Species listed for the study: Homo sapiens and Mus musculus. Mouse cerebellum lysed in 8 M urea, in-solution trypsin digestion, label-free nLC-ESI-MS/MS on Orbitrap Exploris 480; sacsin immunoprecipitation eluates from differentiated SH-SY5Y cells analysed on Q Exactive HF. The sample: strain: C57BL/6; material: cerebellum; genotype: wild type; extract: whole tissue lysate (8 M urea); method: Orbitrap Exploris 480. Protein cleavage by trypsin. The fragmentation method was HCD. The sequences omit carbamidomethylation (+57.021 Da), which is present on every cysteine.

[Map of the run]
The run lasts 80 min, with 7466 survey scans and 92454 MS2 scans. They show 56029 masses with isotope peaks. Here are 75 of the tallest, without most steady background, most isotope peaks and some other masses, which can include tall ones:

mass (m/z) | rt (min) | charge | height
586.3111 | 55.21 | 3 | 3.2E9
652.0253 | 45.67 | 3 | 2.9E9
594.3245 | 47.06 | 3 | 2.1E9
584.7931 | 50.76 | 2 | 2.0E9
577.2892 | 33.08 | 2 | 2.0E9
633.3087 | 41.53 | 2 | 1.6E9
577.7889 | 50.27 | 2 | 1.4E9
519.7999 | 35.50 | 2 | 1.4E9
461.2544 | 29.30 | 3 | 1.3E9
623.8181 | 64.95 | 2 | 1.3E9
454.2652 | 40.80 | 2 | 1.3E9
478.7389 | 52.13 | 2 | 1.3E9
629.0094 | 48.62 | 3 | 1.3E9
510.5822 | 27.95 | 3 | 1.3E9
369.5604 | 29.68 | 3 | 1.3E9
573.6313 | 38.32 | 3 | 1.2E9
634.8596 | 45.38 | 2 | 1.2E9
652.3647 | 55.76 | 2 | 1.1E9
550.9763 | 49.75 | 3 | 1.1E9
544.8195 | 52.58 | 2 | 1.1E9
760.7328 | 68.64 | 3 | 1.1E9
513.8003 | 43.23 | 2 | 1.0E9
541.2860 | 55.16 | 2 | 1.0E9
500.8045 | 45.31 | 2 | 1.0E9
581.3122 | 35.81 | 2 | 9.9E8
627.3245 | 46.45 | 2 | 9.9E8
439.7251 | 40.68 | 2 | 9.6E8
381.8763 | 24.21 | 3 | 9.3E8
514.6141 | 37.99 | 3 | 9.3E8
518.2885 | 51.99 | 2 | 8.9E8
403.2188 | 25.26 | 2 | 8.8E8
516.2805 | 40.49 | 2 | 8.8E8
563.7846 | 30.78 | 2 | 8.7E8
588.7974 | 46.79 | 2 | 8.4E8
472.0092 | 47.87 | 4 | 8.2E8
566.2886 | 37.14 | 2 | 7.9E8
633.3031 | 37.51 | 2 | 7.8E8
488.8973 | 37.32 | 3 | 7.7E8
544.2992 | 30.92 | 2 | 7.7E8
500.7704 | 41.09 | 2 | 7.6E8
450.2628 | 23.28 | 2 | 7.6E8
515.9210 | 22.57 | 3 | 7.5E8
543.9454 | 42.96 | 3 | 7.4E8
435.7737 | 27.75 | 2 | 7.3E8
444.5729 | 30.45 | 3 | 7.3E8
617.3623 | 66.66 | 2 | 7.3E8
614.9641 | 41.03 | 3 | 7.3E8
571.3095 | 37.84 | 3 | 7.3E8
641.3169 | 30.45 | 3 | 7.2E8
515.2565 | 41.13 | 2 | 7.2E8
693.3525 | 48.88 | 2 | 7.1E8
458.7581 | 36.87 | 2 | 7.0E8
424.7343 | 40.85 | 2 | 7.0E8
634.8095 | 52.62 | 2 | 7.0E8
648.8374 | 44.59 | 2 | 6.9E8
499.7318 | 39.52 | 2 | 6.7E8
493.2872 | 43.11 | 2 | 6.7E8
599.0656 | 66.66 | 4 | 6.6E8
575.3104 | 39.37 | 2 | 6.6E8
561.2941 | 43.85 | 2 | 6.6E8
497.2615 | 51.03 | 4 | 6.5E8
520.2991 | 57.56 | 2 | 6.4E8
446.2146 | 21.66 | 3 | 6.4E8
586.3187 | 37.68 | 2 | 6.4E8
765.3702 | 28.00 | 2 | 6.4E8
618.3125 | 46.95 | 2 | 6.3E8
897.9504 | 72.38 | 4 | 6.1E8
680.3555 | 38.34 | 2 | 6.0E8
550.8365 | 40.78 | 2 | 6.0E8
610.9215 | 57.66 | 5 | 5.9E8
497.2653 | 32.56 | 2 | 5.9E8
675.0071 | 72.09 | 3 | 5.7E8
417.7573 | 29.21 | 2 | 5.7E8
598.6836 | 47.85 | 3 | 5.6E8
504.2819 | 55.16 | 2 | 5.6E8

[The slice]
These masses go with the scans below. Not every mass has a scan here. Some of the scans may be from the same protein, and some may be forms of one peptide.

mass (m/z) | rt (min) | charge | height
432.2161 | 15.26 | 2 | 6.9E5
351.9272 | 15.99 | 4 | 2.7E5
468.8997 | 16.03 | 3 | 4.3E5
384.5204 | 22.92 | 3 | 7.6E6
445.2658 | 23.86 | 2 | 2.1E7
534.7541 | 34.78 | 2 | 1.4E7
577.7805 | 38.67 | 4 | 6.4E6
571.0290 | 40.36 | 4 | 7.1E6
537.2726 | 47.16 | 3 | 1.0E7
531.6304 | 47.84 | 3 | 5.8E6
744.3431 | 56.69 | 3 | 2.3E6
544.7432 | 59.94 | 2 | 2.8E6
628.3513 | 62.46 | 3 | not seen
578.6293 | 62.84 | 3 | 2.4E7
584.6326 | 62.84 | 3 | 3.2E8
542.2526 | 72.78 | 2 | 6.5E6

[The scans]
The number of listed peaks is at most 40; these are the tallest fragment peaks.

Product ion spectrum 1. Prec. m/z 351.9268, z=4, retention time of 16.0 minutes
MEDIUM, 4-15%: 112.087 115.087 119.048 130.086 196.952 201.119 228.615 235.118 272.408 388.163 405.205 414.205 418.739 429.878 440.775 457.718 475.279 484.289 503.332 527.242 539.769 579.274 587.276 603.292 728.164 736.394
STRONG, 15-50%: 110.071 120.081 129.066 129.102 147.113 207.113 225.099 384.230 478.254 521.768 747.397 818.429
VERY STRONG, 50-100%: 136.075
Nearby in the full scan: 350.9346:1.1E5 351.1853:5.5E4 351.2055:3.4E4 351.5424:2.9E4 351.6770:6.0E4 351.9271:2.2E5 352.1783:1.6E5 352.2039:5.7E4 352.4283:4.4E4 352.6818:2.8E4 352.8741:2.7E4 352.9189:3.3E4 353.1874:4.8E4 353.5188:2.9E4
Putative peptide: GAAYSHAEDSIRK - confident
From: 2-hydroxyacyl-CoA lyase 1 (Hacl1, Q9QXE0)
Peak labels:
  147.113 y1
  503.332 y4
  747.397 y6
  818.429 y7
  478.254 y8^2
  521.768 y9^2
  603.292 y10^2
  129.066 b2
  129.102 y1-H2O
  130.086 y1-NH3
  225.099 internal-SH
  388.163 internal-YSH
  110.071 imm. H
  112.087 imm. R-NH3
  136.075 imm. Y

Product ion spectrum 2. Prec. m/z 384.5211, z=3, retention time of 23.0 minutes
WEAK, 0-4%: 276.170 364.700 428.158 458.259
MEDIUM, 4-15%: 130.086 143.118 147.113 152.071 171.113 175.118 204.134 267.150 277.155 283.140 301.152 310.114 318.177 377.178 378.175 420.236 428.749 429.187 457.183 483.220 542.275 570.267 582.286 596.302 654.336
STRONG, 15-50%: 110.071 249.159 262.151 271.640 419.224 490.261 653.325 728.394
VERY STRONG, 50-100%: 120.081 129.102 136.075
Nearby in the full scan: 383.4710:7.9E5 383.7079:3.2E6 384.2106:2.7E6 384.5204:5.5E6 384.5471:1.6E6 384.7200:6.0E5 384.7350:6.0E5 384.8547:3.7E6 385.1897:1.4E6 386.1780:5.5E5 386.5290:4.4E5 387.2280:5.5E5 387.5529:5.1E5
Putative peptide: GDHFLYTNGK - confident
From: WD repeat-containing protein 1 (Wdr1, O88342)
Peak labels:
  147.113 y1
  204.134 y2
  318.177 y3
  419.224 y4
  582.286 y5
  310.114 b3
  457.183 b4
  570.267 b5
  129.102 y1-H2O
  130.086 y1-NH3
  301.152 y3-NH3
  429.187 a4
  542.275 a5
  249.159 internal-LY-CO
  277.155 internal-LY
  110.071 imm. H
  120.081 imm. F
  136.075 imm. Y

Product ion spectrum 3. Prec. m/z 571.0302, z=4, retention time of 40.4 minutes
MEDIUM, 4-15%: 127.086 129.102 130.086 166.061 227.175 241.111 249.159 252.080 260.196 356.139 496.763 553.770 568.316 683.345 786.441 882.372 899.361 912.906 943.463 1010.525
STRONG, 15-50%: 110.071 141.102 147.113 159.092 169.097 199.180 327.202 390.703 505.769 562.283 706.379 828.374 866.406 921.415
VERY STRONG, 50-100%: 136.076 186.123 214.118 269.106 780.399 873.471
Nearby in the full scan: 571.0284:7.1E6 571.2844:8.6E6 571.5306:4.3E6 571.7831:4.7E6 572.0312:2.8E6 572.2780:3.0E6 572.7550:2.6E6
Putative peptide: NVIIWGN(+0.98)HSSTQYPDVNHAK - leaning; else NVIIWGNHSSTQ(+0.98)YPDVNHAK - doubtful
These differ only in where the modification sits.
From: Malate dehydrogenase, cytoplasmic (Mdh1, P14152)
Peak labels (best match):
  147.113 y1
  568.316 y5
  683.345 y6
  780.399 y7
  390.703 y7^2
  943.463 y8
  828.374 y15^2
  921.415 y16^2
  214.118 b2
  327.202 b3
  129.102 y1-H2O
  130.086 y1-NH3
  912.906 y16-NH3^2
  186.123 a2
  199.180 internal-II-CO
  227.175 internal-II
  110.071 imm. H
  136.076 imm. Y
  159.092 imm. W

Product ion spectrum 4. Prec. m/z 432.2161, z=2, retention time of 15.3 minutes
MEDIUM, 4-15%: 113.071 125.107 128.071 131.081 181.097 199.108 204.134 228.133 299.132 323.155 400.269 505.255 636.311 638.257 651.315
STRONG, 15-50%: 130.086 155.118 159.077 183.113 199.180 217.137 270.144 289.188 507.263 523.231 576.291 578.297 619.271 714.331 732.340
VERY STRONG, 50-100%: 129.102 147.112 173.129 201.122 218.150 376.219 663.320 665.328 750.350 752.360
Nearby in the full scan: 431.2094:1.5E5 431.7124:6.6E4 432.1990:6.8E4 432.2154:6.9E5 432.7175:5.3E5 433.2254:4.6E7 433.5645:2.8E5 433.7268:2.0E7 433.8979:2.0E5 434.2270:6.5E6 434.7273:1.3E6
Putative peptide: LSS(-18.01)AM(+15.99)SAAK - tentative; else LSSAM(+15.99)S(-18.01)AAK - doubtful
These differ only in where the modification sits.
From: Malate dehydrogenase, cytoplasmic (Mdh1, P14152), if the peptide is right
Peak labels (best match):
  147.112 y1
  218.150 y2
  289.188 y3
  376.219 y4
  663.320 y7
  750.350 y8
  201.122 b2
  270.144 b3
  129.102 y1-H2O
  130.086 y1-NH3
  576.291 y6-H2O
  323.155 y7-H2O^2
  732.340 y8-H2O
  183.113 b2-H2O
  173.129 a2
  131.081 internal-SA-CO
  159.077 internal-SA

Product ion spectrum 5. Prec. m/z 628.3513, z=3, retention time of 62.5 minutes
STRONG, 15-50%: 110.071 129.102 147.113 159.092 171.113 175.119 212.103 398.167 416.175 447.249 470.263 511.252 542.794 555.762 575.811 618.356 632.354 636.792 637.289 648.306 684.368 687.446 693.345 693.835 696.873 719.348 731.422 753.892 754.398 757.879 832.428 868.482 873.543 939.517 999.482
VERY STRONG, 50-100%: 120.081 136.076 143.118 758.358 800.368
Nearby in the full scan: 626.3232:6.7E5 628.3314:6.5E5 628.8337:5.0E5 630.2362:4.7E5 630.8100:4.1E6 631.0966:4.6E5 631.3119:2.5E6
Putative peptide: (-18.01)-EFGDRVNPLSVLEAVKK - doubtful
From: Peroxiredoxin-like 2A (Prxl2a, Q9CYH2), if the peptide is right
Peak labels:
  147.113 y1
  687.446 y6
  873.543 y8
  800.368 b7
  129.102 y1-H2O
  120.081 imm. F

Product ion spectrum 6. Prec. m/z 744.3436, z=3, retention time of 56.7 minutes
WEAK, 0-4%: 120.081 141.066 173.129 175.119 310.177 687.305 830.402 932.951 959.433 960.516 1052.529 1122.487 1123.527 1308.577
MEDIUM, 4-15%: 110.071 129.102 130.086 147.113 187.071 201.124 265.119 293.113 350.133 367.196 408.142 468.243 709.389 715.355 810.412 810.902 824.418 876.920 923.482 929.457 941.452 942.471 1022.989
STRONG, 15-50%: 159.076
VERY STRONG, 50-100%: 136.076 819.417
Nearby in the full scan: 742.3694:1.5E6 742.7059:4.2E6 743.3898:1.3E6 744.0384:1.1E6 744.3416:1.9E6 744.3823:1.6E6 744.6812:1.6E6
Putative peptide: DAYEDPRFNAEVDQITGYK - confident
From: cGMP-specific 3',5'-cyclic phosphodiesterase (Pde5a, Q8CG03)
Peak labels:
  147.113 y1
  310.177 y2
  367.196 y3
  468.243 y4
  709.389 y6
  824.418 y7
  923.482 y8
  1052.529 y9
  819.417 y14^2
  876.920 y15^2
  941.452 y16^2
  1022.989 y17^2
  187.071 b2
  350.133 b3
  129.102 y1-H2O
  130.086 y1-NH3
  810.412 y14-H2O^2
  810.902 y14-NH3^2
  932.951 y16-NH3^2
  159.076 a2
  265.119 internal-YE-CO
  293.113 internal-YE
  408.142 internal-YED
  715.355 internal-PRFNAE
  120.081 imm. F
  136.076 imm. Y

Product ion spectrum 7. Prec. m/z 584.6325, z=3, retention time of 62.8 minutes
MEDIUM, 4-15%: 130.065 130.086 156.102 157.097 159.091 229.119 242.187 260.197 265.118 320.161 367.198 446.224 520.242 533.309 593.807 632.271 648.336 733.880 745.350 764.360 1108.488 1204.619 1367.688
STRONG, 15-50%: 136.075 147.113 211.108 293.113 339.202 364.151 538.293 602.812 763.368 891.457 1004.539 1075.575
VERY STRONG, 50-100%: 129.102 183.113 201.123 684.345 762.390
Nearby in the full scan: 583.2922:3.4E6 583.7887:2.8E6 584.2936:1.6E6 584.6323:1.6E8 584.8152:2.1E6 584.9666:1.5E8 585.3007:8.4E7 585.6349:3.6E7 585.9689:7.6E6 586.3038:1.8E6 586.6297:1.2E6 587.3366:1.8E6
Putative peptide: EVGVYEALKDDSWLK - confident
From: Malate dehydrogenase, cytoplasmic (Mdh1, P14152)
Peak labels:
  147.113 y1
  260.197 y2
  533.309 y4
  648.336 y5
  763.368 y6
  891.457 y7
  1004.539 y8
  1075.575 y9
  538.293 y9^2
  1204.619 y10
  602.812 y10^2
  1367.688 y11
  684.345 y11^2
  733.880 y12^2
  762.390 y13^2
  229.119 b2
  129.102 y1-H2O
  130.086 y1-NH3
  242.187 y2-H2O
  745.350 y6-H2O
  593.807 y10-H2O^2
  211.108 b2-H2O
  367.198 b4-H2O
  201.123 a2
  157.097 internal-VG
  265.118 internal-YE-CO
  293.113 internal-YE
  320.161 internal-GVY
  364.151 internal-YEA
  136.075 imm. Y
  159.091 imm. W

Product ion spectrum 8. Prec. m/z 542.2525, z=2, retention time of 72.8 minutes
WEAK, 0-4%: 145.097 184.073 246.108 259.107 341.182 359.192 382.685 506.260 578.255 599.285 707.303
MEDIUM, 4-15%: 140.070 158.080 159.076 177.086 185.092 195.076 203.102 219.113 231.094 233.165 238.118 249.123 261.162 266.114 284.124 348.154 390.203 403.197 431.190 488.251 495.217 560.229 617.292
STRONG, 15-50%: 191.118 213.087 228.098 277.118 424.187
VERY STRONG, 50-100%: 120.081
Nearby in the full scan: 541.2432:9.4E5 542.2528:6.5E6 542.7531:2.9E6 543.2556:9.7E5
Putative peptide: ETAFEFLS(-18.01)SA - tentative; else ETAFEFLSS(-18.01)A - doubtful
These differ only in where the modification sits.
From: Malate dehydrogenase, cytoplasmic (Mdh1, P14152)
Peak labels (best match):
  177.086 y2
  246.108 y3
  359.192 y4
  506.260 y5
  231.094 b2
  159.076 y2-H2O
  228.098 y3-H2O
  341.182 y4-H2O
  488.251 y5-H2O
  617.292 y6-H2O
  213.087 b2-H2O
  284.124 b3-H2O
  431.190 b4-H2O
  560.229 b5-H2O
  707.303 b6-H2O
  203.102 a2
  191.118 internal-AF-CO
  219.113 internal-AF
  233.165 internal-FL-CO
  249.123 internal-FE-CO
  259.107 internal-FE-H2O
  261.162 internal-FL
  277.118 internal-FE
  348.154 internal-AFE
  390.203 internal-EFL
  424.187 internal-FEF
  120.081 imm. F

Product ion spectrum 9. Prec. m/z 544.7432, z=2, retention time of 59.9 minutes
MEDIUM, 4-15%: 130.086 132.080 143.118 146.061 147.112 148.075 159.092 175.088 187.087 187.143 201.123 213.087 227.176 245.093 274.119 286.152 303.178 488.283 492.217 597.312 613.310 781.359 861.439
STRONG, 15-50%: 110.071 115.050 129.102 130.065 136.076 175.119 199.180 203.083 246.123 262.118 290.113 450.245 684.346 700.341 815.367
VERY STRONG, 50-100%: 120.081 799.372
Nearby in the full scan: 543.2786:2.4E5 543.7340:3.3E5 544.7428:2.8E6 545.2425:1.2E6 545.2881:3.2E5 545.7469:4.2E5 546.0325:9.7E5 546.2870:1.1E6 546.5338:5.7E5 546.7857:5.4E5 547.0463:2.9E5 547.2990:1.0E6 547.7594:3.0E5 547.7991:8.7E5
Putative peptide: SW(+15.99)DSFFQR - leaning
From: 2-oxoglutarate dehydrogenase-like, mitochondrial (Ogdhl, B2RXT3), if the peptide is right
Peak labels:
  175.119 y1
  303.178 y2
  450.245 y3
  597.312 y4
  684.346 y5
  799.372 y6
  290.113 b2
  286.152 y2-NH3
  781.359 y6-H2O
  492.217 y7-H2O^2
  262.118 a2
  120.081 imm. F
  159.092 imm. W

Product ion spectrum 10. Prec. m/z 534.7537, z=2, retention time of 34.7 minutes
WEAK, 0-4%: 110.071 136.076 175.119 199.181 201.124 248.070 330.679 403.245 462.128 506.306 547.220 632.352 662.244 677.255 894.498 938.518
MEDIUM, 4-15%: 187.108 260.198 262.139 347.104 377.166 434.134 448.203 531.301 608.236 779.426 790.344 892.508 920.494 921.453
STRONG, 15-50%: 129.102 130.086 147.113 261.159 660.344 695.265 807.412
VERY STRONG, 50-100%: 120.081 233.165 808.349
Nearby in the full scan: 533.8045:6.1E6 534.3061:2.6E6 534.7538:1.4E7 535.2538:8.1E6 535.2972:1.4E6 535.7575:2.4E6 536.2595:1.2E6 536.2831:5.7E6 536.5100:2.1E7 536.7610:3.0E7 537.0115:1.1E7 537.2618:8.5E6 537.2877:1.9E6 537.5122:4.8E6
Putative peptide: FILSCADDK - confident
From: Platelet-activating factor acetylhydrolase IB subunit beta (Pafah1b1, P63005)
Peak labels:
  147.113 y1
  262.139 y2
  377.166 y3
  448.203 y4
  608.236 y5
  695.265 y6
  808.349 y7
  261.159 b2
  129.102 y1-H2O
  130.086 y1-NH3
  677.255 y6-H2O
  790.344 y7-H2O
  233.165 a2
  201.124 internal-LS
  248.070 internal-SC
  347.104 internal-CAD
  434.134 internal-SCAD
  462.128 internal-CADD
  120.081 imm. F
Further peaks fit a co-eluting peptide: RVFQEFIK, 2+, precursor 533.80. Ions: y2 260.198, b3 403.245, b4 531.301, b5 660.344, b6 807.412, b7 920.494

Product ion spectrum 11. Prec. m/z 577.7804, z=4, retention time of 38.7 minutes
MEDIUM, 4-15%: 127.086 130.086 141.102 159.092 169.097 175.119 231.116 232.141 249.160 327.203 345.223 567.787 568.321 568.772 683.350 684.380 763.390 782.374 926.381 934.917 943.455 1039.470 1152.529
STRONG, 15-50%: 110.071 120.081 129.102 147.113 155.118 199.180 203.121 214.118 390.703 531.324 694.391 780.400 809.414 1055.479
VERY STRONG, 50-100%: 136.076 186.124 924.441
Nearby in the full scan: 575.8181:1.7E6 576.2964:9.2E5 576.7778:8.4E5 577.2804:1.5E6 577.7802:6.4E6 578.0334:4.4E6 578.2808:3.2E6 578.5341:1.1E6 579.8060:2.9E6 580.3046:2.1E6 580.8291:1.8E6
Putative peptide: NVIIWGNHSS(+27.99)TQYPDVNHAK - doubtful; else NVIIWGNHS(+27.99)STQYPDVNHAK - doubtful
These differ only in where the modification sits.
From: Malate dehydrogenase, cytoplasmic (Mdh1, P14152), if the peptide is right
Peak labels (best match):
  147.113 y1
  568.321 y5
  683.350 y6
  780.400 y7
  390.703 y7^2
  943.455 y8
  934.917 y16^2
  214.118 b2
  327.203 b3
  568.772 b10^2
  129.102 y1-H2O
  130.086 y1-NH3
  186.124 a2
  110.071 imm. H
  136.076 imm. Y
  159.092 imm. W

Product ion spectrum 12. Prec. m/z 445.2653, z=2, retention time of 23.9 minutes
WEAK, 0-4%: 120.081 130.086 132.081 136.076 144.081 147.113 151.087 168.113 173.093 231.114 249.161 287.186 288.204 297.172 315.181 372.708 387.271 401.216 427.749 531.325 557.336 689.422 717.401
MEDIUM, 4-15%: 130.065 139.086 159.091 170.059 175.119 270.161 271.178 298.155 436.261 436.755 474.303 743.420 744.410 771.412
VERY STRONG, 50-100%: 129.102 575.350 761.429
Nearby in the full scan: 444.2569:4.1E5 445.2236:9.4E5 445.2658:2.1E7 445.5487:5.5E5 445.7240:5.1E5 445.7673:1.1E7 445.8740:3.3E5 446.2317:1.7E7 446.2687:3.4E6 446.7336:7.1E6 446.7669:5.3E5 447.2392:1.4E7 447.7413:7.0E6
Putative peptide: KWTSVIR - confident
From: Platelet-activating factor acetylhydrolase IB subunit beta (Pafah1b1, P63005)
Peak labels:
  175.119 y1
  288.204 y2
  387.271 y3
  474.303 y4
  575.350 y5
  761.429 y6
  315.181 b2
  271.178 y2-NH3
  557.336 y5-H2O
  743.420 y6-H2O
  744.410 y6-NH3
  372.708 y6-NH3^2
  297.172 b2-H2O
  298.155 b2-NH3
  287.186 a2
  436.261 parent-H2O^2
  436.755 parent-NH3^2
  159.091 imm. W

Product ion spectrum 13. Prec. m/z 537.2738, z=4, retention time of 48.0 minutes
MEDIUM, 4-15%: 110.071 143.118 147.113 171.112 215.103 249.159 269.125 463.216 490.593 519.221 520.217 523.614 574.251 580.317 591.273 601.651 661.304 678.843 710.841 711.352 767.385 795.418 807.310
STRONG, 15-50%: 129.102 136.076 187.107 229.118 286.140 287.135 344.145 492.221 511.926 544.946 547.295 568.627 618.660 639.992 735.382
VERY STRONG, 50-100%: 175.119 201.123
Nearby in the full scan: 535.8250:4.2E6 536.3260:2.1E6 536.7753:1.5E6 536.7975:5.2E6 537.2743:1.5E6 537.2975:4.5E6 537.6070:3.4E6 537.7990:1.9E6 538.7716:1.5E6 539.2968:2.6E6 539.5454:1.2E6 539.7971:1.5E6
Putative peptide: DLDVAVLVGSM(+15.99)PRREGMER - fairly confident; else DLDVAVLVGSMPRREGM(+15.99)ER - doubtful
These differ only in where the modification sits.
From: Malate dehydrogenase, cytoplasmic (Mdh1, P14152)
Peak labels (best match):
  175.119 y1
  492.221 y4
  661.304 y11^2
  710.841 y12^2
  767.385 y13^2
  511.926 y13^3
  544.946 y14^3
  568.627 y15^3
  601.651 y16^3
  639.992 y17^3
  229.118 b2
  344.145 b3
  287.135 y2-NH3
  678.843 y12-CH4SO^2
  735.382 y13-CH4SO^2
  201.123 a2
  143.118 internal-VA-CO
  171.112 internal-VA
  187.107 internal-DV-CO
  215.103 internal-DV
  286.140 internal-DVA

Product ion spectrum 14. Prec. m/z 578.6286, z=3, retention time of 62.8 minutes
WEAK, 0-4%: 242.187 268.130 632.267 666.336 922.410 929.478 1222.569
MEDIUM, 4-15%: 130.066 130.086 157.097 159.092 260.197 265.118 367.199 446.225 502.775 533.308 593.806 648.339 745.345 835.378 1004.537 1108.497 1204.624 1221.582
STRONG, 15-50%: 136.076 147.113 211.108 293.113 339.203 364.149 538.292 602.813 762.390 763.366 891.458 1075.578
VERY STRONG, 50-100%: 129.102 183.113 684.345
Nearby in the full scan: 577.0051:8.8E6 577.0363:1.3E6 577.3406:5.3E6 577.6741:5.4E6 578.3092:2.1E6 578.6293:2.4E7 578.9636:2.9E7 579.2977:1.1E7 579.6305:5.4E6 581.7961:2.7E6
Compared with scan 7, the neutral mass is about 18.01 Da lighter. Recurring here: scan 7's y7, y8, y9, y9^2, y10, y10^2, y11^2 and y13^2. Moved by the same mass: scan 7's b2 to 211.108.
Putative peptide: (-18.01)-EVGVYEALKDDSWLK - leaning
From: Malate dehydrogenase, cytoplasmic (Mdh1, P14152), if the peptide is right
Peak labels:
  147.113 y1
  260.197 y2
  533.308 y4
  648.339 y5
  763.366 y6
  891.458 y7
  1004.537 y8
  502.775 y8^2
  1075.578 y9
  538.292 y9^2
  1204.624 y10
  602.813 y10^2
  684.345 y11^2
  762.390 y13^2
  211.108 b2
  268.130 b3
  367.199 b4
  129.102 y1-H2O
  130.086 y1-NH3
  242.187 y2-H2O
  745.345 y6-H2O
  593.806 y10-H2O^2
  183.113 a2
  339.203 a4
  157.097 internal-VG
  265.118 internal-YE-CO
  293.113 internal-YE
  364.149 internal-YEA
  136.076 imm. Y
  159.092 imm. W

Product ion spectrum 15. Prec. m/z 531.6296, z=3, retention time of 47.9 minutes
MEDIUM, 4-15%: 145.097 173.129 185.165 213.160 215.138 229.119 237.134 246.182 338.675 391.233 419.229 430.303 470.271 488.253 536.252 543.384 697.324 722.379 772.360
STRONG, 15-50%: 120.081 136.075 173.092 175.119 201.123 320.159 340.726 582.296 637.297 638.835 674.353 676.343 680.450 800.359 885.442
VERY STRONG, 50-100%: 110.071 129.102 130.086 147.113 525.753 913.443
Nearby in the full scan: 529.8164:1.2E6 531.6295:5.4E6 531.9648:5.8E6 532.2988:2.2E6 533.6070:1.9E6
Putative peptide: SRYETYIHLLAVK - confident
From: PH and SEC7 domain-containing protein 2 (Psd2, Q6P1I6)
Peak labels:
  147.113 y1
  246.182 y2
  430.303 y4
  543.384 y5
  680.450 y6
  340.726 y6^2
  536.252 b4
  637.297 b5
  800.359 b6
  913.443 b7
  525.753 b8^2
  582.296 b9^2
  638.835 b10^2
  674.353 b11^2
  129.102 y1-H2O
  130.086 y1-NH3
  772.360 a6
  885.442 a7
  110.071 imm. H
  136.075 imm. Y

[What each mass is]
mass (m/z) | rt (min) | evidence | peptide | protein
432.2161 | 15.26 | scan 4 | LSS(-18.01)AM(+15.99)SAAK (only a guess) | Mdh1, if the peptide is right
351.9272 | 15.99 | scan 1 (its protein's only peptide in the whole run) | GAAYSHAEDSIRK | Hacl1 (rests on one peptide)
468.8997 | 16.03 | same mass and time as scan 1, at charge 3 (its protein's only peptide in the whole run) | GAAYSHAEDSIRK | Hacl1 (rests on one peptide)
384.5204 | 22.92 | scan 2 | GDHFLYTNGK | Wdr1
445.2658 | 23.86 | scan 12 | KWTSVIR | Pafah1b1
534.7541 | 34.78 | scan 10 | FILSCADDK | Pafah1b1
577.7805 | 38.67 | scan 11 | NVIIWGNHSS(+27.99)TQYPDVNHAK (only a guess) | Mdh1, if the peptide is right
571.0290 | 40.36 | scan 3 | NVIIWGN(+0.98)HSSTQYPDVNHAK (site uncertain) | Mdh1
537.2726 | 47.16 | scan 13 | DLDVAVLVGSM(+15.99)PRREGMER (site uncertain) | Mdh1
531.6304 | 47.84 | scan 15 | SRYETYIHLLAVK | Psd2
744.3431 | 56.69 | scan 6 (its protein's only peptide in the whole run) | DAYEDPRFNAEVDQITGYK | Pde5a (rests on one peptide)
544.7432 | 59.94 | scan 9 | SW(+15.99)DSFFQR (uncertain) | Ogdhl, if the peptide is right
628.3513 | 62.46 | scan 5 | (-18.01)-EFGDRVNPLSVLEAVKK (only a guess) | Prxl2a, if the peptide is right
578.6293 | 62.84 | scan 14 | (-18.01)-EVGVYEALKDDSWLK (uncertain) | Mdh1, if the peptide is right
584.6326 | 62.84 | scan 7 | EVGVYEALKDDSWLK | Mdh1
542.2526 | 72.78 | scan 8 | ETAFEFLS(-18.01)SA (site uncertain) | Mdh1

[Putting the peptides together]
- Scans 3, 7, 8 and 13: 4 peptides of Malate dehydrogenase, cytoplasmic (Mdh1, P14152). These scans cover residues 80-98, 180-199, 206-220 and 325-334 of its 334 residues. Scans 4, 11 and 14 may belong here too.
- Scans 10 and 12: 2 peptides of Platelet-activating factor acetylhydrolase IB subunit beta (Pafah1b1, P63005). These scans cover residues 54-60 and 352-360 of its 410 residues.